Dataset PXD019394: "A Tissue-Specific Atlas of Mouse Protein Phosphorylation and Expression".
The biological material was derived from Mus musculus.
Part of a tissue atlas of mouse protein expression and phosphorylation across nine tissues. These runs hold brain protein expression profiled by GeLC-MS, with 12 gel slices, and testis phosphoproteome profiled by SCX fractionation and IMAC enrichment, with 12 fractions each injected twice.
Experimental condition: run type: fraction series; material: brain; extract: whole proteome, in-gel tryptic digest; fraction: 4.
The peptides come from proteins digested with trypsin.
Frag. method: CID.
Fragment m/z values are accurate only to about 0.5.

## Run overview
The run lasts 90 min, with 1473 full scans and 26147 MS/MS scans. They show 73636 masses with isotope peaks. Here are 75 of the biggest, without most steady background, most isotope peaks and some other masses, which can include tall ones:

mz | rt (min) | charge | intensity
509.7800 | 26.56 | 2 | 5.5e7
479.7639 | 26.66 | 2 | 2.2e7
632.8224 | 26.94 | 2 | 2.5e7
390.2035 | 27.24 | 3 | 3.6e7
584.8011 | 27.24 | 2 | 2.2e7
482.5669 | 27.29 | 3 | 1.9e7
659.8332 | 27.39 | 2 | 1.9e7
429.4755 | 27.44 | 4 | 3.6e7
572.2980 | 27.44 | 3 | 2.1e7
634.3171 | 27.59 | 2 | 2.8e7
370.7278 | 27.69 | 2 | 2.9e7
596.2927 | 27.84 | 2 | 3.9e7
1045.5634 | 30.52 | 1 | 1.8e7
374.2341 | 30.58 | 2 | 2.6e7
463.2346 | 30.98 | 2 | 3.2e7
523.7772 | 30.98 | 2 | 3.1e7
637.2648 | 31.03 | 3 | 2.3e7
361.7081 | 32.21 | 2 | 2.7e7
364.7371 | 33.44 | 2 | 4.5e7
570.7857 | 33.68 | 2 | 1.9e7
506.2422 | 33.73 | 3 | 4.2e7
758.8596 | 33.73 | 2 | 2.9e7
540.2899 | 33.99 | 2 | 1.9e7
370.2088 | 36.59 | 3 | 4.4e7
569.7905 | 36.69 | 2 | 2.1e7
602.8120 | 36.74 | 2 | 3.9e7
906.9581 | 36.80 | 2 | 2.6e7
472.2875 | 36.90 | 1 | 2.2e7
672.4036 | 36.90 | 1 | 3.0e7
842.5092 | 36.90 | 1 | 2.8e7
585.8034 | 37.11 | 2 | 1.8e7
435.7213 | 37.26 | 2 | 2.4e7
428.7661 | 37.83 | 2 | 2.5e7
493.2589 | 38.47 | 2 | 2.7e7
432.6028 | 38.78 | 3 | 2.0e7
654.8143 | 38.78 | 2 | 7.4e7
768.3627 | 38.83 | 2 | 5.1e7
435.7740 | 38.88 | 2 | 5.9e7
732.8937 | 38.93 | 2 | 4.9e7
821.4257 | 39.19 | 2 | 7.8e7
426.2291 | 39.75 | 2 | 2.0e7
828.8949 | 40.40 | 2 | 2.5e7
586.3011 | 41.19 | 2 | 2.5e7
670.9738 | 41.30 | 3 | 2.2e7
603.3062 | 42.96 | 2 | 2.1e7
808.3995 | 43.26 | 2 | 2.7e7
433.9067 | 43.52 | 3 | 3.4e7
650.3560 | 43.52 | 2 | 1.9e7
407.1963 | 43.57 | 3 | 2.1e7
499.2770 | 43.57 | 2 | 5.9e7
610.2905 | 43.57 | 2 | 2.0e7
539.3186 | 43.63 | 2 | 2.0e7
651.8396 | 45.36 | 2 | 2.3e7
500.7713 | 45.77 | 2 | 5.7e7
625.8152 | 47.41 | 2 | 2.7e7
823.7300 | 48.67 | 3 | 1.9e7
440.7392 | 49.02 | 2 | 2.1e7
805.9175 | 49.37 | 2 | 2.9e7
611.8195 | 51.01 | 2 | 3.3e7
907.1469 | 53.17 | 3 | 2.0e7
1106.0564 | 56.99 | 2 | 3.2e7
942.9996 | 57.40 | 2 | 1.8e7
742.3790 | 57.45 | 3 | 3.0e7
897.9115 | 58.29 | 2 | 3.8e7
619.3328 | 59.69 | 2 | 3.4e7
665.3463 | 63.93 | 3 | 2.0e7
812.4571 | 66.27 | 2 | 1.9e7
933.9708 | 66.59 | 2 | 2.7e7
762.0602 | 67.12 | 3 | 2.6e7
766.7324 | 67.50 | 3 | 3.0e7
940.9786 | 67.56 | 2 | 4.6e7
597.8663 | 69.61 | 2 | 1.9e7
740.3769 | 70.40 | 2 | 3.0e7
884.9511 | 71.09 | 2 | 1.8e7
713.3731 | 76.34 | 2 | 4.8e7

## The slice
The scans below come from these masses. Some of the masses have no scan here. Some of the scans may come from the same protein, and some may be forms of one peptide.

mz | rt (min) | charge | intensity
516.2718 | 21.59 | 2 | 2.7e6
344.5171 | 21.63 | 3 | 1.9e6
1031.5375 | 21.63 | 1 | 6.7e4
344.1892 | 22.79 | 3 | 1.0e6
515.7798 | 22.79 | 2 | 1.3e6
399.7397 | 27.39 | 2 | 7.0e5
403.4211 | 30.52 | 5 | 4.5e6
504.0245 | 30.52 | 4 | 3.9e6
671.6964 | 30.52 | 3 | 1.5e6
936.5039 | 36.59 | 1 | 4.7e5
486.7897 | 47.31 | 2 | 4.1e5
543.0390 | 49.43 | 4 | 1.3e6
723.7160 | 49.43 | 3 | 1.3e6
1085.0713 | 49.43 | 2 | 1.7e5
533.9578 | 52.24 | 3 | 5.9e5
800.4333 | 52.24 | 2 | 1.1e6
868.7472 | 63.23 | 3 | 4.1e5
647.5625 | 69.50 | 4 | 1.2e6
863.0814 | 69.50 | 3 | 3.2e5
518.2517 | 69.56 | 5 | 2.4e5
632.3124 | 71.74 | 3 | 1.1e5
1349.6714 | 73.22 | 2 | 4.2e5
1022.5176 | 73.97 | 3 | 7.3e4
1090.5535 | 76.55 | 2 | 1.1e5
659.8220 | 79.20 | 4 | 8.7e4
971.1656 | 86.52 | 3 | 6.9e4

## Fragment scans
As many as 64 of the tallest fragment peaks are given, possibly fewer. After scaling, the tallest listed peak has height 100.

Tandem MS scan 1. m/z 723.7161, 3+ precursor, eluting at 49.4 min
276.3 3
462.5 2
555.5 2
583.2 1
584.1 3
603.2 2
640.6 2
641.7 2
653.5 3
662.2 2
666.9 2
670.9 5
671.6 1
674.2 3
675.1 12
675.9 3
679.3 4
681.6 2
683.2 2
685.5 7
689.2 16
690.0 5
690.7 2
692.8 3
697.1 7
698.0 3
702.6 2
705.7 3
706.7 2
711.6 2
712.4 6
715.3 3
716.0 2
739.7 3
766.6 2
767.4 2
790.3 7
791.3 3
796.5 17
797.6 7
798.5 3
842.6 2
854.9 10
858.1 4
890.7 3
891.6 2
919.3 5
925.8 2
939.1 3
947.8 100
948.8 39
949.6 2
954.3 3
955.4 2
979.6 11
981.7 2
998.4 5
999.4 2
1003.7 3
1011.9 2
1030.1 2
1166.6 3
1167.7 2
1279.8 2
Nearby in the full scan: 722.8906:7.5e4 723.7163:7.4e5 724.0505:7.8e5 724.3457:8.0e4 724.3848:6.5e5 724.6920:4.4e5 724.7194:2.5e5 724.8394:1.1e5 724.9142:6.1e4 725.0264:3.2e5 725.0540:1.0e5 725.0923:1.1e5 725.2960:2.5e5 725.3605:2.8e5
Sequences that fit: {"FKGEETVVIGQGKPYVFDR": "almost certain"}
Source protein: Kinesin heavy chain isoform 5C (Kif5c, P28738)
Peak labels:
276.3 3 b(2)
462.5 2 b(4)
555.5 2 y(9)^2+
583.2 1 ?
584.1 3 y(10)^2+
603.2 2 ?
640.6 2 y(11)^2+
641.7 2 ?
653.5 3 ?
662.2 2 ?
666.9 2 ?
670.9 5 ?
671.6 1 ?
674.2 3 ?
675.1 12 y(18)^3+
675.9 3 ?
679.3 4 ?
681.6 2 ?
683.2 2 ?
685.5 7 ?
689.2 16 ?
690.0 5 y(12)^2+
690.7 2 ?
692.8 3 ?
697.1 7 ?
698.0 3 ?
702.6 2 ?
705.7 3 ?
706.7 2 ?
711.6 2 ?
712.4 6 ?
715.3 3 ?
716.0 2 ?
739.7 3 y(13)^2+
766.6 2 ?
767.4 2 ?
790.3 7 y(14)^2+
791.3 3 ?
796.5 17 y(6)
797.6 7 y(6) 13C
798.5 3 ?
842.6 2 ?
854.9 10 y(15)^2+
858.1 4 ?
890.7 3 b(8)
891.6 2 b(8) 13C
919.3 5 y(16)^2+
925.8 2 ?
939.1 3 ?
947.8 100 y(17)^2+
948.8 39 ?
949.6 2 ?
954.3 3 ?
955.4 2 ?
979.6 11 ?
981.7 2 y(8)
998.4 5 ?
999.4 2 ?
1003.7 3 b(9)
1011.9 2 ?
1030.1 2 ?
1166.6 3 y(10)
1167.7 2 y(10) 13C
1279.8 2 y(11)

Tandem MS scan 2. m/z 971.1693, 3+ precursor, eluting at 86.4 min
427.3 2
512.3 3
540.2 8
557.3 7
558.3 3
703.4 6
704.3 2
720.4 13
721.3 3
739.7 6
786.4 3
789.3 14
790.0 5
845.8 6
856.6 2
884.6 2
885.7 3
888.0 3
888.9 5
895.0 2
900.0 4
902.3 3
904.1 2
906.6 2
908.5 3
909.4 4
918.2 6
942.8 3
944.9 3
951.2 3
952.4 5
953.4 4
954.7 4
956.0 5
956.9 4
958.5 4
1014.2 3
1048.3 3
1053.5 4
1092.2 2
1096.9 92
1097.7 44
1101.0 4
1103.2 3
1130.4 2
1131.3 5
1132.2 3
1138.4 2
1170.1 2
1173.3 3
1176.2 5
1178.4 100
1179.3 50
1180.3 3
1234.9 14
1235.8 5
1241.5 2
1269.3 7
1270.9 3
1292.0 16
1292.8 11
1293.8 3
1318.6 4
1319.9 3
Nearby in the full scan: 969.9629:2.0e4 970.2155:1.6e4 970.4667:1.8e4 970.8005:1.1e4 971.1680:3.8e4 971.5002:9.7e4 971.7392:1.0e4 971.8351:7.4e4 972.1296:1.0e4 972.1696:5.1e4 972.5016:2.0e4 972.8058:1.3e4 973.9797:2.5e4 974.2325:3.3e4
Sequences that fit: {"NDVN(+0.98)IYPEYILPGIAHLAQDDATIVR": "about even", "N(+0.98)DVNIYPEYILPGIAHLAQDDATIVR": "less likely"}
Source protein: Phosphoinositide 3-kinase regulatory subunit 4 (Pik3r4, Q8VD65)
Peak labels for the first candidate:
427.3 2 ?
512.3 3 ?
540.2 8 b(5)-NH3
557.3 7 b(5)
558.3 3 b(5) 13C
703.4 6 ?
704.3 2 ?
720.4 13 b(6)
721.3 3 b(6) 13C
739.7 6 ?
786.4 3 ?
789.3 14 y(15)^2+ or y(7)
790.0 5 ?
845.8 6 ?
856.6 2 ?
884.6 2 ?
885.7 3 ?
888.0 3 ?
888.9 5 ?
895.0 2 ?
900.0 4 ?
902.3 3 y(17)^2+
904.1 2 ?
906.6 2 ?
908.5 3 ?
909.4 4 ?
918.2 6 ?
942.8 3 ?
944.9 3 ?
951.2 3 ?
952.4 5 ?
953.4 4 ?
954.7 4 ?
956.0 5 ?
956.9 4 ?
958.5 4 ?
1014.2 3 ?
1048.3 3 y(19)^2+
1053.5 4 ?
1092.2 2 ?
1096.9 92 y(20)^2+
1097.7 44 ?
1101.0 4 ?
1103.2 3 ?
1130.4 2 ?
1131.3 5 ?
1132.2 3 ?
1138.4 2 ?
1170.1 2 ?
1173.3 3 ?
1176.2 5 ?
1178.4 100 y(21)^2+
1179.3 50 ?
1180.3 3 ?
1234.9 14 y(22)^2+
1235.8 5 ?
1241.5 2 ?
1269.3 7 ?
1270.9 3 ?
1292.0 16 y(23)^2+
1292.8 11 ?
1293.8 3 ?
1318.6 4 b(11)-NH3
1319.9 3 ?

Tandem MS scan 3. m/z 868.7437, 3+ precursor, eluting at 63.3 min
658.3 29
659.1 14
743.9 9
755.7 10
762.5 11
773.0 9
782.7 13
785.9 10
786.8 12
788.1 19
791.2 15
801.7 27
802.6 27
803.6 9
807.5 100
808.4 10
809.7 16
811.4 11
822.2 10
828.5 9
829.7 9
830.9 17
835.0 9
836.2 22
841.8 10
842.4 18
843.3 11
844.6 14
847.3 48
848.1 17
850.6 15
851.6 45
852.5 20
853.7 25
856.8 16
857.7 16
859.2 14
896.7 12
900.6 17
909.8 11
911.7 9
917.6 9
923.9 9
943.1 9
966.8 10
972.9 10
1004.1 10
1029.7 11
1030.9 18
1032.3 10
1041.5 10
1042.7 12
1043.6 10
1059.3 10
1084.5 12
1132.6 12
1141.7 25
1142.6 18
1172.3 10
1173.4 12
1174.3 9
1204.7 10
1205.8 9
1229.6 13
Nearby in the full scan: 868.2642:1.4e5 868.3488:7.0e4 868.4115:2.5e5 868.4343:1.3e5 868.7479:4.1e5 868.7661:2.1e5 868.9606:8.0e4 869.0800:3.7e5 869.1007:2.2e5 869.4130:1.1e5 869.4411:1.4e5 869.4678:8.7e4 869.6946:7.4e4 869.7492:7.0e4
Sequences that fit: {"IAHDIFDHIYSM(+15.99)DEN(+0.98)LEFHIK": "less likely", "IAHDIFDHIYSM(+15.99)DENLEFHIK isolated at M+1": "less likely"}
Source protein: Kinesin heavy chain isoform 5C (Kif5c, P28738), if the peptide is right
Peak labels for the first candidate:
658.3 29 ?
659.1 14 ?
743.9 9 ?
755.7 10 ?
762.5 11 ?
773.0 9 ?
782.7 13 ?
785.9 10 ?
786.8 12 ?
788.1 19 b(13)^2+
791.2 15 ?
801.7 27 ?
802.6 27 ?
803.6 9 ?
807.5 100 y(19)^3+
808.4 10 ?
809.7 16 ?
811.4 11 ?
822.2 10 ?
828.5 9 y(13)^2+
829.7 9 ?
830.9 17 ?
835.0 9 ?
836.2 22 ?
841.8 10 ?
842.4 18 ?
843.3 11 ?
844.6 14 ?
847.3 48 ?
848.1 17 ?
850.6 15 ?
851.6 45 ?
852.5 20 ?
853.7 25 ?
856.8 16 ?
857.7 16 ?
859.2 14 ?
896.7 12 ?
900.6 17 ?
909.8 11 ?
911.7 9 ?
917.6 9 ?
923.9 9 ?
943.1 9 ?
966.8 10 ?
972.9 10 ?
1004.1 10 ?
1029.7 11 ?
1030.9 18 b(17)^2+
1032.3 10 ?
1041.5 10 ?
1042.7 12 ?
1043.6 10 ?
1059.3 10 ?
1084.5 12 y(17)^2+
1132.6 12 ?
1141.7 25 ?
1142.6 18 ?
1172.3 10 ?
1173.4 12 ?
1174.3 9 ?
1204.7 10 ?
1205.8 9 ?
1229.6 13 b(20)^2+

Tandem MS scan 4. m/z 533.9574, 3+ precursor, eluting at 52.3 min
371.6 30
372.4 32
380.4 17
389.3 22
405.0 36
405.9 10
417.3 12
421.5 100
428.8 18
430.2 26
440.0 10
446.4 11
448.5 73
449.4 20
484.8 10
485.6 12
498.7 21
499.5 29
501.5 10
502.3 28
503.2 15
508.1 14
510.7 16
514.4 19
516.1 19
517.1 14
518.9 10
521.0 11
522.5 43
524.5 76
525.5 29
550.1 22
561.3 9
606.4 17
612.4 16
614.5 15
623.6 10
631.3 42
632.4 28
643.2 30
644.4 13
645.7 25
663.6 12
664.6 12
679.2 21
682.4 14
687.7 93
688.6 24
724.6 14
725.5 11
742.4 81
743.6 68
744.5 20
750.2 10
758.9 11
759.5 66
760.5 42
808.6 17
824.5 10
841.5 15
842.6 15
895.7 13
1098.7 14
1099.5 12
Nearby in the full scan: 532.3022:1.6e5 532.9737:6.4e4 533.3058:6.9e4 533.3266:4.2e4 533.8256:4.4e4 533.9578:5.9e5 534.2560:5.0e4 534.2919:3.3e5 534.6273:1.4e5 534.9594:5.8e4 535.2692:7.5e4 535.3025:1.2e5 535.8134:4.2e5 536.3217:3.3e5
Sequences that fit: {"IIEGTEVVQEIQNK": "almost certain"}
Source protein: Phosphoinositide 3-kinase regulatory subunit 4 (Pik3r4, Q8VD65)
Peak labels:
371.6 30 b(7)^2+
372.4 32 ?
380.4 17 ?
389.3 22 y(3)
405.0 36 ?
405.9 10 ?
417.3 12 ?
421.5 100 b(8)^2+
428.8 18 ?
430.2 26 ?
440.0 10 ?
446.4 11 ?
448.5 73 ?
449.4 20 ?
484.8 10 ?
485.6 12 ?
498.7 21 ?
499.5 29 ?
501.5 10 ?
502.3 28 y(4)
503.2 15 ?
508.1 14 ?
510.7 16 ?
514.4 19 b(5)
516.1 19 ?
517.1 14 ?
518.9 10 ?
521.0 11 ?
522.5 43 ?
524.5 76 ?
525.5 29 ?
550.1 22 b(10)^2+
561.3 9 ?
606.4 17 b(11)^2+
612.4 16 ?
614.5 15 ?
623.6 10 ?
631.3 42 y(5)
632.4 28 ?
643.2 30 ?
644.4 13 ?
645.7 25 ?
663.6 12 ?
664.6 12 ?
679.2 21 ?
682.4 14 ?
687.7 93 y(12)^2+
688.6 24 ?
724.6 14 ?
725.5 11 ?
742.4 81 b(7)
743.6 68 ?
744.5 20 ?
750.2 10 ?
758.9 11 ?
759.5 66 y(6)
760.5 42 y(6) 13C
808.6 17 ?
824.5 10 ?
841.5 15 b(8)
842.6 15 ?
895.7 13 ?
1098.7 14 b(10)
1099.5 12 b(10) 13C

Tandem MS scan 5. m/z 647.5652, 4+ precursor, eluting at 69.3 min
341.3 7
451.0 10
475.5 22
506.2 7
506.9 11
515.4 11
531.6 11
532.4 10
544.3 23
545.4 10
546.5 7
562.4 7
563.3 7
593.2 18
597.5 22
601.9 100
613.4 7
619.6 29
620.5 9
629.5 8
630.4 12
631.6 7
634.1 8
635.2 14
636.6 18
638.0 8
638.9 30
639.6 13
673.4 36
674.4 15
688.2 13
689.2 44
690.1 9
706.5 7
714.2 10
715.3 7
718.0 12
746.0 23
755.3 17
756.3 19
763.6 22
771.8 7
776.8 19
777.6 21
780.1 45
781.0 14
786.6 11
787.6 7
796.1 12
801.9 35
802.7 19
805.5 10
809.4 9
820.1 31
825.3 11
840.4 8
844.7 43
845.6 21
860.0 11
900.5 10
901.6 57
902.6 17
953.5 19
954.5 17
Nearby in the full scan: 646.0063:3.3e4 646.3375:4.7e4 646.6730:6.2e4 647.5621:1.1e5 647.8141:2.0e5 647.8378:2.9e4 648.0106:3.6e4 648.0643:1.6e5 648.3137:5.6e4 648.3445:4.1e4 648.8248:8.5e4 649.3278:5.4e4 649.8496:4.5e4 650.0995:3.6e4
Sequences that fit: {"IAHDIFDHIYSMDENLEFHIK": "almost certain"}
Source protein: Kinesin heavy chain isoform 5C (Kif5c, P28738)
Peak labels:
341.3 7 ?
451.0 10 y(7)^2+
475.5 22 b(8)^2+
506.2 7 ?
506.9 11 ?
515.4 11 y(8)^2+
531.6 11 ?
532.4 10 ?
544.3 23 y(4)
545.4 10 y(4) 13C
546.5 7 ?
562.4 7 ?
563.3 7 ?
593.2 18 ?
597.5 22 ?
601.9 100 ?
613.4 7 b(10)^2+
619.6 29 ?
620.5 9 ?
629.5 8 y(10)-H2O^2+
630.4 12 ?
631.6 7 ?
634.1 8 ?
635.2 14 ?
636.6 18 ?
638.0 8 ?
638.9 30 ?
639.6 13 ?
673.4 36 y(5)
674.4 15 y(5) 13C
688.2 13 ?
689.2 44 ?
690.1 9 ?
706.5 7 ?
714.2 10 ?
715.3 7 ?
718.0 12 ?
746.0 23 ?
755.3 17 ?
756.3 19 ?
763.6 22 y(12)^2+
771.8 7 ?
776.8 19 ?
777.6 21 ?
780.1 45 b(13)^2+
781.0 14 ?
786.6 11 y(6)
787.6 7 y(6) 13C
796.1 12 ?
801.9 35 y(19)^3+
802.7 19 ?
805.5 10 ?
809.4 9 ?
820.1 31 y(13)^2+
825.3 11 ?
840.4 8 ?
844.7 43 b(14)^2+
845.6 21 ?
860.0 11 ?
900.5 10 y(7)
901.6 57 b(15)^2+
902.6 17 ?
953.5 19 ?
954.5 17 ?

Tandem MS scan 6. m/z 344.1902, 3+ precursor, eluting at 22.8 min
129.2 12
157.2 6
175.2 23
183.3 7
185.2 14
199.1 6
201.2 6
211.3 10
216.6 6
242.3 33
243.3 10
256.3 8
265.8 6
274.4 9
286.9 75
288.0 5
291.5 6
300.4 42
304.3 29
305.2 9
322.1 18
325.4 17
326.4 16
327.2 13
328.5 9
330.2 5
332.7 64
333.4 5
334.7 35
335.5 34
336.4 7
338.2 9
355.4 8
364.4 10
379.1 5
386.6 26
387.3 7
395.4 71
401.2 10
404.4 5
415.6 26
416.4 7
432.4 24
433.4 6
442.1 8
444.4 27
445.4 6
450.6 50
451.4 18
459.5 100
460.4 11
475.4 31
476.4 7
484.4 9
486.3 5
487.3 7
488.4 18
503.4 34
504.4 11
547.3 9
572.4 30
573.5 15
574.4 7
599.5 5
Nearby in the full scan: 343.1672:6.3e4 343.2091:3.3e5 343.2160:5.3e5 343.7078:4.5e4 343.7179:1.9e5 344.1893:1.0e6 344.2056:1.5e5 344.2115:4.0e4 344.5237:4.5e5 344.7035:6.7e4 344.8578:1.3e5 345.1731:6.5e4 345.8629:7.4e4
Sequences that fit: {"LKIEDQER": "almost certain"}
Source protein: Kinesin heavy chain isoform 5C (Kif5c, P28738)
Peak labels:
129.2 12 ?
157.2 6 y(1)-H2O
175.2 23 y(1)
183.3 7 ?
185.2 14 ?
199.1 6 ?
201.2 6 ?
211.3 10 ?
216.6 6 ?
242.3 33 b(2)
243.3 10 ?
256.3 8 ?
265.8 6 ?
274.4 9 y(4)^2+
286.9 75 ?
288.0 5 ?
291.5 6 ?
300.4 42 b(5)^2+
304.3 29 y(2)
305.2 9 ?
322.1 18 ?
325.4 17 ?
326.4 16 ?
327.2 13 ?
328.5 9 ?
330.2 5 ?
332.7 64 ?
333.4 5 ?
334.7 35 ?
335.5 34 ?
336.4 7 ?
338.2 9 ?
355.4 8 b(3)
364.4 10 b(6)^2+
379.1 5 ?
386.6 26 ?
387.3 7 ?
395.4 71 y(6)^2+
401.2 10 ?
404.4 5 ?
415.6 26 ?
416.4 7 ?
432.4 24 y(3)
433.4 6 y(3) 13C
442.1 8 ?
444.4 27 ?
445.4 6 ?
450.6 50 ?
451.4 18 ?
459.5 100 y(7)^2+
460.4 11 ?
475.4 31 ?
476.4 7 ?
484.4 9 b(4)
486.3 5 ?
487.3 7 ?
488.4 18 ?
503.4 34 ?
504.4 11 ?
547.3 9 y(4)
572.4 30 ?
573.5 15 ?
574.4 7 ?
599.5 5 b(5)

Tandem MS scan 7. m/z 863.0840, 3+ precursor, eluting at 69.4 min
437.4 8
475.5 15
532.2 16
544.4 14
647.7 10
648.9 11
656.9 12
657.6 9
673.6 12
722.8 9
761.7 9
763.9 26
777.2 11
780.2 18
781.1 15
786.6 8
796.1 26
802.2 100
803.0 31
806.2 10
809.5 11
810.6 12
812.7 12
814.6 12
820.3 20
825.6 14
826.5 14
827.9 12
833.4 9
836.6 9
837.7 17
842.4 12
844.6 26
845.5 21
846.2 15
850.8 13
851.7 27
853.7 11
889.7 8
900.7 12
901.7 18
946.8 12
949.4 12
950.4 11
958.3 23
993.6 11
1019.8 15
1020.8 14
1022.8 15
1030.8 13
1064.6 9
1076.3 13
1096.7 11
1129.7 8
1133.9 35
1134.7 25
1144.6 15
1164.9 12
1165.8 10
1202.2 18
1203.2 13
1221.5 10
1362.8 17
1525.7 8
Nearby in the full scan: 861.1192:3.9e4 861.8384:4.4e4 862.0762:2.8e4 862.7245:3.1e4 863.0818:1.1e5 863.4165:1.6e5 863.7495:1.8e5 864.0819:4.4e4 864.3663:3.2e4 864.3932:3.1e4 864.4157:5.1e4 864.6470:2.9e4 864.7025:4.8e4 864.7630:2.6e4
The same neutral mass as scan 5, at another charge and at about the same time. Shared peaks include scan 5's b(14)^2+, b(15)^2+, y(4), y(5), y(6), y(7), y(13)^2+ and y(19)^3+.
Sequences that fit: {"IAHDIFDHIYSMDENLEFHIK": "almost certain"}
Source protein: Kinesin heavy chain isoform 5C (Kif5c, P28738)
Peak labels:
437.4 8 b(4)
475.5 15 b(8)^2+
532.2 16 ?
544.4 14 y(4)
647.7 10 ?
648.9 11 ?
656.9 12 b(11)^2+
657.6 9 ?
673.6 12 y(5)
722.8 9 ?
761.7 9 ?
763.9 26 ?
777.2 11 ?
780.2 18 b(13)^2+
781.1 15 ?
786.6 8 y(6)
796.1 26 ?
802.2 100 y(19)^3+
803.0 31 ?
806.2 10 ?
809.5 11 ?
810.6 12 ?
812.7 12 ?
814.6 12 ?
820.3 20 y(13)^2+
825.6 14 y(20)^3+
826.5 14 ?
827.9 12 ?
833.4 9 ?
836.6 9 ?
837.7 17 ?
842.4 12 ?
844.6 26 b(14)^2+
845.5 21 ?
846.2 15 ?
850.8 13 ?
851.7 27 ?
853.7 11 ?
889.7 8 ?
900.7 12 y(7)
901.7 18 b(15)^2+
946.8 12 ?
949.4 12 ?
950.4 11 ?
958.3 23 b(16)^2+
993.6 11 ?
1019.8 15 y(16)^2+
1020.8 14 ?
1022.8 15 b(17)^2+
1030.8 13 ?
1064.6 9 ?
1076.3 13 y(17)^2+
1096.7 11 ?
1129.7 8 ?
1133.9 35 y(18)^2+
1134.7 25 ?
1144.6 15 y(9)
1164.9 12 b(19)^2+
1165.8 10 ?
1202.2 18 y(19)^2+
1203.2 13 ?
1221.5 10 b(20)^2+
1362.8 17 y(11)
1525.7 8 y(12)

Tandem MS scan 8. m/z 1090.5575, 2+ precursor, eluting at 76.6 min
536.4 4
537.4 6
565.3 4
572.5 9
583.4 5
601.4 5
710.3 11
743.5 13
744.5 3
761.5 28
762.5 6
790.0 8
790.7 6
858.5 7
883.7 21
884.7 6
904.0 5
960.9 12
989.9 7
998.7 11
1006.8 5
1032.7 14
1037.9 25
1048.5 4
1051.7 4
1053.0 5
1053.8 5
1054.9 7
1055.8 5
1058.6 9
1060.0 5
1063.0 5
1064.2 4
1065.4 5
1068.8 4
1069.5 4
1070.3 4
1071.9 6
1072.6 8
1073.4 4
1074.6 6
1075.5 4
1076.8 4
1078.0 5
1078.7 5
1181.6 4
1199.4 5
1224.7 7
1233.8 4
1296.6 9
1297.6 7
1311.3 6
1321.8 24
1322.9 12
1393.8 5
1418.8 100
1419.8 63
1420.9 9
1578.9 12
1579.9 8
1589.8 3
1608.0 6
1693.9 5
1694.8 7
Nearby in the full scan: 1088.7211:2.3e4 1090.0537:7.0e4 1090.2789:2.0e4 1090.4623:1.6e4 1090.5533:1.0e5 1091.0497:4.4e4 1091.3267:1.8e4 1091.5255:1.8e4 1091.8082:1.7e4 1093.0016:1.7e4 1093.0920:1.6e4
Sequences that fit: {"N(+0.98)GSLLDC(+57.02)PPPEDPTIAQLLK isolated at M+1": "highly likely"}
Source protein: Phosphoinositide 3-kinase regulatory subunit 4 (Pik3r4, Q8VD65)
Peak labels:
536.4 4 ?
537.4 6 ?
565.3 4 ?
572.5 9 y(5)
583.4 5 b(6)-H2O
601.4 5 b(6)
710.3 11 y(13)^2+
743.5 13 b(7)-H2O
744.5 3 ?
761.5 28 b(7)
762.5 6 b(7) 13C
790.0 8 y(14)^2+
790.7 6 ?
858.5 7 b(8)
883.7 21 y(8)
884.7 6 y(8) 13C
904.0 5 ?
960.9 12 y(17)^2+
989.9 7 ?
998.7 11 y(9)
1006.8 5 ?
1032.7 14 y(19)^2+
1037.9 25 ?
1048.5 4 ?
1051.7 4 ?
1053.0 5 ?
1053.8 5 ?
1054.9 7 ?
1055.8 5 ?
1058.6 9 ?
1060.0 5 ?
1063.0 5 ?
1064.2 4 ?
1065.4 5 ?
1068.8 4 ?
1069.5 4 ?
1070.3 4 ?
1071.9 6 ?
1072.6 8 ?
1073.4 4 ?
1074.6 6 ?
1075.5 4 ?
1076.8 4 ?
1078.0 5 ?
1078.7 5 ?
1181.6 4 b(11)
1199.4 5 ?
1224.7 7 y(11)
1233.8 4 ?
1296.6 9 b(12)
1297.6 7 b(12) 13C
1311.3 6 ?
1321.8 24 y(12)
1322.9 12 y(12) 13C
1393.8 5 b(13)
1418.8 100 y(13)
1419.8 63 y(13) 13C
1420.9 9 ?
1578.9 12 y(14)
1579.9 8 ?
1589.8 3 b(15)-H2O
1608.0 6 ?
1693.9 5 y(15)
1694.8 7 y(15) 13C

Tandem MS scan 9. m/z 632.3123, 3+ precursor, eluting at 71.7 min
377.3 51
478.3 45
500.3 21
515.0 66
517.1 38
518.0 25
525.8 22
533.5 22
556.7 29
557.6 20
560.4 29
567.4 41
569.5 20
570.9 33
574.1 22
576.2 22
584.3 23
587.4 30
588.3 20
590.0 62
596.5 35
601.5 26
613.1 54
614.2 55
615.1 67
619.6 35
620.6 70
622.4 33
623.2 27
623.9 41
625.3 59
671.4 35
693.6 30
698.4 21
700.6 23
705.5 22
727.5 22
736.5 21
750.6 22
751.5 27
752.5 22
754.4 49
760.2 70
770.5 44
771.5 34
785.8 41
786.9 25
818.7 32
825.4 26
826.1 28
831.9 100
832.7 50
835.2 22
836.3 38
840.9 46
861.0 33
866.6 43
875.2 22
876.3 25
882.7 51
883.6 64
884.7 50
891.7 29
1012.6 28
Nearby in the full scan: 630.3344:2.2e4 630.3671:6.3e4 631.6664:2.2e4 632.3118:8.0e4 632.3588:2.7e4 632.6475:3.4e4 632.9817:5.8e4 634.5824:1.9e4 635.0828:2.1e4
Sequences that fit: {"TLADVNGVIEEEFTMAR": "almost certain"}
Source protein: Kinesin heavy chain isoform 5C (Kif5c, P28738)
Peak labels:
377.3 51 y(3)
478.3 45 y(4)
500.3 21 b(5)
515.0 66 ?
517.1 38 ?
518.0 25 ?
525.8 22 ?
533.5 22 ?
556.7 29 ?
557.6 20 ?
560.4 29 ?
567.4 41 ?
569.5 20 ?
570.9 33 ?
574.1 22 ?
576.2 22 ?
584.3 23 ?
587.4 30 ?
588.3 20 ?
590.0 62 ?
596.5 35 ?
601.5 26 ?
613.1 54 y(10)^2+
614.2 55 ?
615.1 67 ?
619.6 35 ?
620.6 70 ?
622.4 33 ?
623.2 27 ?
623.9 41 ?
625.3 59 y(5)
671.4 35 b(7)
693.6 30 ?
698.4 21 y(12)^2+
700.6 23 b(13)-H2O^2+
705.5 22 ?
727.5 22 ?
736.5 21 y(6)-H2O
750.6 22 ?
751.5 27 ?
752.5 22 ?
754.4 49 y(6)
760.2 70 b(14)^2+
770.5 44 b(8)
771.5 34 ?
785.8 41 ?
786.9 25 ?
818.7 32 ?
825.4 26 b(15)^2+
826.1 28 ?
831.9 100 ?
832.7 50 ?
835.2 22 ?
836.3 38 ?
840.9 46 y(15)^2+
861.0 33 b(16)^2+
866.6 43 ?
875.2 22 ?
876.3 25 ?
882.7 51 ?
883.6 64 b(9) or y(7)
884.7 50 ?
891.7 29 ?
1012.6 28 b(10) or y(8)

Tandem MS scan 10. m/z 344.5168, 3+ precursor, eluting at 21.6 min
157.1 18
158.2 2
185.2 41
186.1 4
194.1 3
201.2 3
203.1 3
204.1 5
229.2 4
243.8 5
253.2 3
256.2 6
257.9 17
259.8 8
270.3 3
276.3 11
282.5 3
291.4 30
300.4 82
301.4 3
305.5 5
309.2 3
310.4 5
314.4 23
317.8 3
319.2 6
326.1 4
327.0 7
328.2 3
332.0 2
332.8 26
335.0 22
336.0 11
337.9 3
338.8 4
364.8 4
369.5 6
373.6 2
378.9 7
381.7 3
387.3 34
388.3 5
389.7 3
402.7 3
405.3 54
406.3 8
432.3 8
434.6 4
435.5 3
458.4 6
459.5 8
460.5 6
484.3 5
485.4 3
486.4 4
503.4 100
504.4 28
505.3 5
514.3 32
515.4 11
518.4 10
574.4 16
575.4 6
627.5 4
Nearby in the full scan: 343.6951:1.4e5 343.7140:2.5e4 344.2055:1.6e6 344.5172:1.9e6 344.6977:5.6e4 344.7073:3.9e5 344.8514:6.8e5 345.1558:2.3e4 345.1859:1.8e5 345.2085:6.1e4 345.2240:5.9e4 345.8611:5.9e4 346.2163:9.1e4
Sequences that fit: {"LRDEIEEK": "highly likely"}
Source protein: Kinesin heavy chain isoform 5C (Kif5c, P28738)
Peak labels:
157.1 18 ?
158.2 2 ?
185.2 41 ?
186.1 4 ?
194.1 3 ?
201.2 3 ?
203.1 3 ?
204.1 5 ?
229.2 4 ?
243.8 5 ?
253.2 3 ?
256.2 6 ?
257.9 17 b(4)^2+
259.8 8 y(4)^2+
270.3 3 b(2)
276.3 11 y(2)
282.5 3 ?
291.4 30 ?
300.4 82 ?
301.4 3 ?
305.5 5 ?
309.2 3 ?
310.4 5 ?
314.4 23 b(5)^2+
317.8 3 ?
319.2 6 ?
326.1 4 ?
327.0 7 ?
328.2 3 ?
332.0 2 ?
332.8 26 ?
335.0 22 ?
336.0 11 ?
337.9 3 ?
338.8 4 ?
364.8 4 ?
369.5 6 ?
373.6 2 ?
378.9 7 ?
381.7 3 ?
387.3 34 ?
388.3 5 ?
389.7 3 ?
402.7 3 ?
405.3 54 y(3)
406.3 8 y(3) 13C
432.3 8 ?
434.6 4 ?
435.5 3 ?
458.4 6 ?
459.5 8 ?
460.5 6 ?
484.3 5 ?
485.4 3 ?
486.4 4 ?
503.4 100 ?
504.4 28 ?
505.3 5 ?
514.3 32 b(4)
515.4 11 b(4) 13C
518.4 10 y(4)
574.4 16 ?
575.4 6 ?
627.5 4 b(5)

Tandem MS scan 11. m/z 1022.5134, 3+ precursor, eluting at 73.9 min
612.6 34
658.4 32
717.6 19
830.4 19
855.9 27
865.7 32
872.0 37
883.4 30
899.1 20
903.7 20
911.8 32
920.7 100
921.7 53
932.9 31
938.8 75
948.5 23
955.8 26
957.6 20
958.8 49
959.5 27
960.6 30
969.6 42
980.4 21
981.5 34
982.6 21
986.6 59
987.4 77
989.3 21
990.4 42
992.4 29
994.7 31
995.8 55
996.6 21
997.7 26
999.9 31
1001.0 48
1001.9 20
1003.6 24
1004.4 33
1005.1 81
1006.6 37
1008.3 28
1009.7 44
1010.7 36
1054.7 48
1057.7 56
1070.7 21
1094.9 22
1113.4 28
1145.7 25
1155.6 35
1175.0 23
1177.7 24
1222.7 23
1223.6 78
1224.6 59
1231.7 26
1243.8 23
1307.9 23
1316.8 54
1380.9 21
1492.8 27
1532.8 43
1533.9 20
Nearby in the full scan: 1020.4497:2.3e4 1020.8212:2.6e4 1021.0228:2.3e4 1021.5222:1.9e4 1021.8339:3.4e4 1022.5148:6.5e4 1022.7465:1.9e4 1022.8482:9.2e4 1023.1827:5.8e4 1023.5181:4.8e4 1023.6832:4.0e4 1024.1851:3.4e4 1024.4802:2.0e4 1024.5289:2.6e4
Sequences that fit: {"TLTFC(+57.02)QGSHYLAIASDN(+0.98)GAVQLLGIEASK": "more likely than not"}
Source protein: Phosphoinositide 3-kinase regulatory subunit 4 (Pik3r4, Q8VD65), if the peptide is right
Peak labels:
612.6 34 ?
658.4 32 ?
717.6 19 y(7)
830.4 19 y(8)
855.9 27 ?
865.7 32 ?
872.0 37 ?
883.4 30 b(16)^2+
899.1 20 ?
903.7 20 ?
911.8 32 ?
920.7 100 ?
921.7 53 ?
932.9 31 ?
938.8 75 ?
948.5 23 ?
955.8 26 ?
957.6 20 ?
958.8 49 y(9)
959.5 27 ?
960.6 30 b(18)-H2O^2+
969.6 42 b(18)^2+
980.4 21 ?
981.5 34 ?
982.6 21 ?
986.6 59 ?
987.4 77 ?
989.3 21 ?
990.4 42 ?
992.4 29 ?
994.7 31 ?
995.8 55 ?
996.6 21 ?
997.7 26 ?
999.9 31 ?
1001.0 48 ?
1001.9 20 ?
1003.6 24 ?
1004.4 33 ?
1005.1 81 b(19)^2+
1006.6 37 ?
1008.3 28 ?
1009.7 44 ?
1010.7 36 ?
1054.7 48 b(20)^2+
1057.7 56 y(10)
1070.7 21 ?
1094.9 22 ?
1113.4 28 ?
1145.7 25 ?
1155.6 35 ?
1175.0 23 b(22)^2+
1177.7 24 ?
1222.7 23 ?
1223.6 78 ?
1224.6 59 ?
1231.7 26 b(23)^2+
1243.8 23 ?
1307.9 23 b(25)-H2O^2+
1316.8 54 b(25)^2+
1380.9 21 ?
1492.8 27 b(13)
1532.8 43 ?
1533.9 20 ?

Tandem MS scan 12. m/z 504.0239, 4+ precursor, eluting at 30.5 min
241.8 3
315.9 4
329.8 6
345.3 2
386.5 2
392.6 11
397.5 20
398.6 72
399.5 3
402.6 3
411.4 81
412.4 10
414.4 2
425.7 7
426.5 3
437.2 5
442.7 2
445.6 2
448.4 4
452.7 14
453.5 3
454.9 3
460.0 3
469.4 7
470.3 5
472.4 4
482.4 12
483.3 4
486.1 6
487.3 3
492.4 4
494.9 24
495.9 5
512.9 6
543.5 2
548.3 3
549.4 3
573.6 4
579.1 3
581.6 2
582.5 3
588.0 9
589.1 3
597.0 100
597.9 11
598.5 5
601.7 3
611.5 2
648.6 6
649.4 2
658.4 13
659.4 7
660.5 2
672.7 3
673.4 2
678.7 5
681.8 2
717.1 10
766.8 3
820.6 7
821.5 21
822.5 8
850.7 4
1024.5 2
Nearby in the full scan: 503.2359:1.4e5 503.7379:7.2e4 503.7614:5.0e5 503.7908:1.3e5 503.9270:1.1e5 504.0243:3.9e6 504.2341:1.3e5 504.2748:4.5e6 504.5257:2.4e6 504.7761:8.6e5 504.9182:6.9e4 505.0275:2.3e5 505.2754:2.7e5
Sequences that fit: {"PIRPGHYPASSPTAVHAVR": "almost certain"}
Source protein: Kinesin heavy chain isoform 5C (Kif5c, P28738)
Peak labels:
241.8 3 ?
315.9 4 ?
329.8 6 ?
345.3 2 y(3)
386.5 2 ?
392.6 11 ?
397.5 20 ?
398.6 72 y(12)^3+
399.5 3 ?
402.6 3 ?
411.4 81 b(7)^2+
412.4 10 ?
414.4 2 ?
425.7 7 ?
426.5 3 ?
437.2 5 ?
442.7 2 ?
445.6 2 ?
448.4 4 ?
452.7 14 y(13)^3+
453.5 3 ?
454.9 3 ?
460.0 3 ?
469.4 7 y(9)^2+
470.3 5 ?
472.4 4 ?
482.4 12 y(4)
483.3 4 y(4) 13C
486.1 6 ?
487.3 3 ?
492.4 4 ?
494.9 24 ?
495.9 5 ?
512.9 6 y(10)^2+
543.5 2 ?
548.3 3 y(11)^2+
549.4 3 ?
573.6 4 ?
579.1 3 ?
581.6 2 ?
582.5 3 b(11)^2+
588.0 9 y(12)-H2O^2+
589.1 3 ?
597.0 100 y(12)^2+
597.9 11 ?
598.5 5 ?
601.7 3 ?
611.5 2 ?
648.6 6 ?
649.4 2 ?
658.4 13 b(6)
659.4 7 b(6) 13C
660.5 2 ?
672.7 3 ?
673.4 2 ?
678.7 5 ?
681.8 2 ?
717.1 10 b(14)^2+
766.8 3 ?
820.6 7 ?
821.5 21 b(7)
822.5 8 b(7) 13C
850.7 4 y(8)
1024.5 2 y(10)

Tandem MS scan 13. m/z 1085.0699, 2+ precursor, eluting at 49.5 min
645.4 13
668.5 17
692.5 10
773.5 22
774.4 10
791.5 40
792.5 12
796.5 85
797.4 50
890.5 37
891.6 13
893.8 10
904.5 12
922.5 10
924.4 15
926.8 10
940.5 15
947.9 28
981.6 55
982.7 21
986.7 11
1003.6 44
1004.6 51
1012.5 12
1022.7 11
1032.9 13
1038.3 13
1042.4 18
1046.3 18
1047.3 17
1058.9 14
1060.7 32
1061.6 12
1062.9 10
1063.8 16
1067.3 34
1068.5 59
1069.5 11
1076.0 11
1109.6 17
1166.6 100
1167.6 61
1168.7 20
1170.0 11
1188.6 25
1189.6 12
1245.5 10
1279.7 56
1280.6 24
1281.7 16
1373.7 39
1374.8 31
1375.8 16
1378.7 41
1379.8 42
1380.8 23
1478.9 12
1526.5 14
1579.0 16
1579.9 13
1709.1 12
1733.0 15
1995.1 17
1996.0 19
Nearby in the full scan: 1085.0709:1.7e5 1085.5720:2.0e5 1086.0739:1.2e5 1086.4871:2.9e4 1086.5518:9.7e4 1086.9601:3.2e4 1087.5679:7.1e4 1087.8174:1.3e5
The same neutral mass as scan 1, at another charge and at about the same time. Shared peaks include scan 1's b(8), b(9), y(6), y(8), y(10) and y(11).
Sequences that fit: {"FKGEETVVIGQGKPYVFDR": "almost certain"}
Source protein: Kinesin heavy chain isoform 5C (Kif5c, P28738)
Peak labels:
645.4 13 ?
668.5 17 ?
692.5 10 b(6)
773.5 22 b(7)-H2O
774.4 10 ?
791.5 40 b(7)
792.5 12 b(7) 13C
796.5 85 y(6)
797.4 50 y(6) 13C
890.5 37 b(8)
891.6 13 b(8) 13C
893.8 10 ?
904.5 12 ?
922.5 10 ?
924.4 15 y(7)
926.8 10 ?
940.5 15 b(17)^2+
947.9 28 ?
981.6 55 y(8)
982.7 21 y(8) 13C
986.7 11 b(9)-NH3
1003.6 44 b(9)
1004.6 51 ?
1012.5 12 ?
1022.7 11 ?
1032.9 13 ?
1038.3 13 ?
1042.4 18 ?
1046.3 18 ?
1047.3 17 ?
1058.9 14 ?
1060.7 32 b(10)
1061.6 12 b(10) 13C
1062.9 10 ?
1063.8 16 ?
1067.3 34 ?
1068.5 59 ?
1069.5 11 ?
1076.0 11 precursor-H2O^2+
1109.6 17 y(9)
1166.6 100 y(10)
1167.6 61 y(10) 13C
1168.7 20 ?
1170.0 11 ?
1188.6 25 b(11)
1189.6 12 b(11) 13C
1245.5 10 ?
1279.7 56 y(11)
1280.6 24 y(11) 13C
1281.7 16 ?
1373.7 39 b(13)
1374.8 31 b(13) 13C
1375.8 16 ?
1378.7 41 y(12)
1379.8 42 y(12) 13C
1380.8 23 ?
1478.9 12 ?
1526.5 14 ?
1579.0 16 y(14)
1579.9 13 y(14) 13C
1709.1 12 ?
1733.0 15 b(16)
1995.1 17 b(18)
1996.0 19 b(18) 13C

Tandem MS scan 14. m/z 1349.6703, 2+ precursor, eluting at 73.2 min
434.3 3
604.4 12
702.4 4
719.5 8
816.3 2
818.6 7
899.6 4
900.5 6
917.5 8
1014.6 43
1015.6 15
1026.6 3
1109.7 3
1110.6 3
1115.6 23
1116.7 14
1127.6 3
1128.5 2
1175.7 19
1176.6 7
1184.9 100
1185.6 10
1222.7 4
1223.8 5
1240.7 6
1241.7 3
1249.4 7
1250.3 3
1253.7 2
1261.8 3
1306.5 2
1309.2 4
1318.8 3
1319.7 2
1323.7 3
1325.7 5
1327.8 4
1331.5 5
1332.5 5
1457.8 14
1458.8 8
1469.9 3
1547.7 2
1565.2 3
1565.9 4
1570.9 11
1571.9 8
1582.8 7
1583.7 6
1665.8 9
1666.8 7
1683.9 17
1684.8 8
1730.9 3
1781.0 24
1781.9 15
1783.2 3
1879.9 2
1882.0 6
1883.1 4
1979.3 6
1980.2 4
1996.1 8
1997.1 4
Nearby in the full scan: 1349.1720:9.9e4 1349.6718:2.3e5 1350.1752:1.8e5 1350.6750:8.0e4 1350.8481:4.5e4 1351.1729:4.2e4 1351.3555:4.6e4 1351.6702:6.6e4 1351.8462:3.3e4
Sequences that fit: {"SLEPC(+57.02)DNTPIIDNITPVVDGISAEK isolated at M+1": "more likely than not", "SLEPC(+57.02)DN(+0.98)TPIIDNITPVVDGISAEK": "less likely"}
Source protein: Kinesin heavy chain isoform 5C (Kif5c, P28738)
Peak labels for the first candidate:
434.3 3 y(4)
604.4 12 y(6)
702.4 4 ?
719.5 8 y(7)
816.3 2 b(7)
818.6 7 y(8)
899.6 4 y(9)-H2O
900.5 6 ?
917.5 8 b(8) or y(9)
1014.6 43 y(10)
1015.6 15 y(10) 13C
1026.6 3 ?
1109.7 3 b(10)-H2O
1110.6 3 ?
1115.6 23 y(11)
1116.7 14 y(11) 13C
1127.6 3 b(10)
1128.5 2 b(10) 13C
1175.7 19 y(22)-H2O^2+
1176.6 7 ?
1184.9 100 y(22)^2+
1185.6 10 ?
1222.7 4 b(11)-H2O
1223.8 5 b(11)-NH3
1240.7 6 b(11)
1241.7 3 b(11) 13C
1249.4 7 y(23)^2+
1250.3 3 ?
1253.7 2 ?
1261.8 3 ?
1306.5 2 ?
1309.2 4 ?
1318.8 3 ?
1319.7 2 ?
1323.7 3 ?
1325.7 5 y(13)-NH3
1327.8 4 ?
1331.5 5 ?
1332.5 5 ?
1457.8 14 y(14)
1458.8 8 y(14) 13C
1469.9 3 b(13)
1547.7 2 ?
1565.2 3 ?
1565.9 4 b(14)-NH3
1570.9 11 y(15)
1571.9 8 y(15) 13C
1582.8 7 b(14)
1583.7 6 b(14) 13C
1665.8 9 b(15)-H2O
1666.8 7 ?
1683.9 17 b(15) or y(16)
1684.8 8 ?
1730.9 3 ?
1781.0 24 y(17)
1781.9 15 y(17) 13C
1783.2 3 ?
1879.9 2 b(17)
1882.0 6 y(18)
1883.1 4 y(18) 13C
1979.3 6 ?
1980.2 4 ?
1996.1 8 y(19)
1997.1 4 y(19) 13C

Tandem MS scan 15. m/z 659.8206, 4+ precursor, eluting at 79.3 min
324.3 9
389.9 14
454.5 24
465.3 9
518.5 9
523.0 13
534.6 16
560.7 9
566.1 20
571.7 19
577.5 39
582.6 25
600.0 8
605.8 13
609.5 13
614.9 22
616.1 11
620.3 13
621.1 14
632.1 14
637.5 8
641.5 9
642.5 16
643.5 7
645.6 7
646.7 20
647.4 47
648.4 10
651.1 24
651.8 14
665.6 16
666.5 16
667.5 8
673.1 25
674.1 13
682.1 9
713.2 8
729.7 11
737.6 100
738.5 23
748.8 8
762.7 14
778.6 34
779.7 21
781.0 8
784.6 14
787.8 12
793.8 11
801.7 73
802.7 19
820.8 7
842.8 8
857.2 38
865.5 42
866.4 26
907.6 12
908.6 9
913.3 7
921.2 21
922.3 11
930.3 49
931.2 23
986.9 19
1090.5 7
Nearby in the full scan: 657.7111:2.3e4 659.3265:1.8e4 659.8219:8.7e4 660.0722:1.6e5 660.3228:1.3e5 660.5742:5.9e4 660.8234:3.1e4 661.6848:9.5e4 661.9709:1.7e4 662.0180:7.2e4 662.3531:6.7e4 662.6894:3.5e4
Sequences that fit: {"HDVITVLEQQENWWFGEVHGGR": "almost certain"}
Source protein: Intersectin-2 (Itsn2, Q9Z0R6)
Peak labels:
324.3 9 ?
389.9 14 b(7)^2+
454.5 24 b(8)^2+
465.3 9 b(4)
518.5 9 b(9)^2+
523.0 13 y(9)^2+
534.6 16 ?
560.7 9 ?
566.1 20 ?
571.7 19 ?
577.5 39 y(14)^3+
582.6 25 b(10)^2+
600.0 8 ?
605.8 13 ?
609.5 13 ?
614.9 22 ?
616.1 11 ?
620.3 13 ?
621.1 14 ?
632.1 14 ?
637.5 8 ?
641.5 9 ?
642.5 16 ?
643.5 7 ?
645.6 7 ?
646.7 20 ?
647.4 47 ?
648.4 10 ?
651.1 24 ?
651.8 14 ?
665.6 16 b(6)
666.5 16 ?
667.5 8 ?
673.1 25 y(11)^2+
674.1 13 ?
682.1 9 ?
713.2 8 ?
729.7 11 ?
737.6 100 y(12)^2+
738.5 23 ?
748.8 8 ?
762.7 14 y(19)^3+
778.6 34 b(7)
779.7 21 b(7) 13C
781.0 8 ?
784.6 14 ?
787.8 12 ?
793.8 11 ?
801.7 73 y(13)^2+
802.7 19 ?
820.8 7 ?
842.8 8 ?
857.2 38 ?
865.5 42 y(14)^2+
866.4 26 ?
907.6 12 b(8)
908.6 9 b(8) 13C
913.3 7 ?
921.2 21 ?
922.3 11 ?
930.3 49 y(15)^2+
931.2 23 ?
986.9 19 y(16)^2+
1090.5 7 ?

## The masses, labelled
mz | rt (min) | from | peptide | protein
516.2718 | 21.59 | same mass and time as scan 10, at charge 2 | LRDEIEEK | Kif5c
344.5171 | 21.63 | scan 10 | LRDEIEEK | Kif5c
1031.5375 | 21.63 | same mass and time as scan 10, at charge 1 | LRDEIEEK | Kif5c
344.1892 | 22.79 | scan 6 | LKIEDQER | Kif5c
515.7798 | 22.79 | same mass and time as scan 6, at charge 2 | LKIEDQER | Kif5c
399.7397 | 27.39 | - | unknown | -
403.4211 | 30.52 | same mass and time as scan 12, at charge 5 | PIRPGHYPASSPTAVHAVR | Kif5c
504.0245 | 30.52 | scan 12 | PIRPGHYPASSPTAVHAVR | Kif5c
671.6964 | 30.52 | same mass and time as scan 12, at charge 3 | PIRPGHYPASSPTAVHAVR | Kif5c
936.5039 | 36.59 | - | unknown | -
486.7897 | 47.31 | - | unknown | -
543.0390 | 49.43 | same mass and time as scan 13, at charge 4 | FKGEETVVIGQGKPYVFDR | Kif5c
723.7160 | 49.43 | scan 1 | FKGEETVVIGQGKPYVFDR | Kif5c
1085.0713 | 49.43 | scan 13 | FKGEETVVIGQGKPYVFDR | Kif5c
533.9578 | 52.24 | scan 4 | IIEGTEVVQEIQNK | Pik3r4
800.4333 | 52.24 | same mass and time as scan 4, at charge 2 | IIEGTEVVQEIQNK | Pik3r4
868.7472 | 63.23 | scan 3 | IAHDIFDHIYSM(+15.99)DEN(+0.98)LEFHIK (only a guess) | Kif5c, if the peptide is right
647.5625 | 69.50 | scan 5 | IAHDIFDHIYSMDENLEFHIK | Kif5c
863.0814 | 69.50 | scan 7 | IAHDIFDHIYSMDENLEFHIK | Kif5c
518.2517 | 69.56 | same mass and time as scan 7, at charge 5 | IAHDIFDHIYSMDENLEFHIK | Kif5c
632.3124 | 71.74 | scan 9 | TLADVNGVIEEEFTMAR | Kif5c
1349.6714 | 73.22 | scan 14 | SLEPC(+57.02)DNTPIIDNITPVVDGISAEK isolated at M+1 (uncertain) | Kif5c
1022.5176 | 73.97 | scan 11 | TLTFC(+57.02)QGSHYLAIASDN(+0.98)GAVQLLGIEASK (uncertain) | Pik3r4, if the peptide is right
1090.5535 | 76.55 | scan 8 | N(+0.98)GSLLDC(+57.02)PPPEDPTIAQLLK isolated at M+1 | Pik3r4
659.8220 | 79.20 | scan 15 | HDVITVLEQQENWWFGEVHGGR | Itsn2
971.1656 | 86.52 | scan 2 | NDVN(+0.98)IYPEYILPGIAHLAQDDATIVR (site uncertain) | Pik3r4

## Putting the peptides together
- Scans 1, 5, 6, 7, 9, 10, 12, 13 and 14: 7 peptides of Kinesin heavy chain isoform 5C (Kif5c, P28738). These scans cover residues 33-51, 112-132, 389-413, 571-587, 720-727, 755-762 and 924-942 of its 956 residues. Scan 3 may belong here too.
- Scans 2, 4 and 8: 3 peptides of Phosphoinositide 3-kinase regulatory subunit 4 (Pik3r4, Q8VD65). These scans cover residues 454-479, 753-772 and 1294-1307 of its 1358 residues. Scan 11 may belong here too.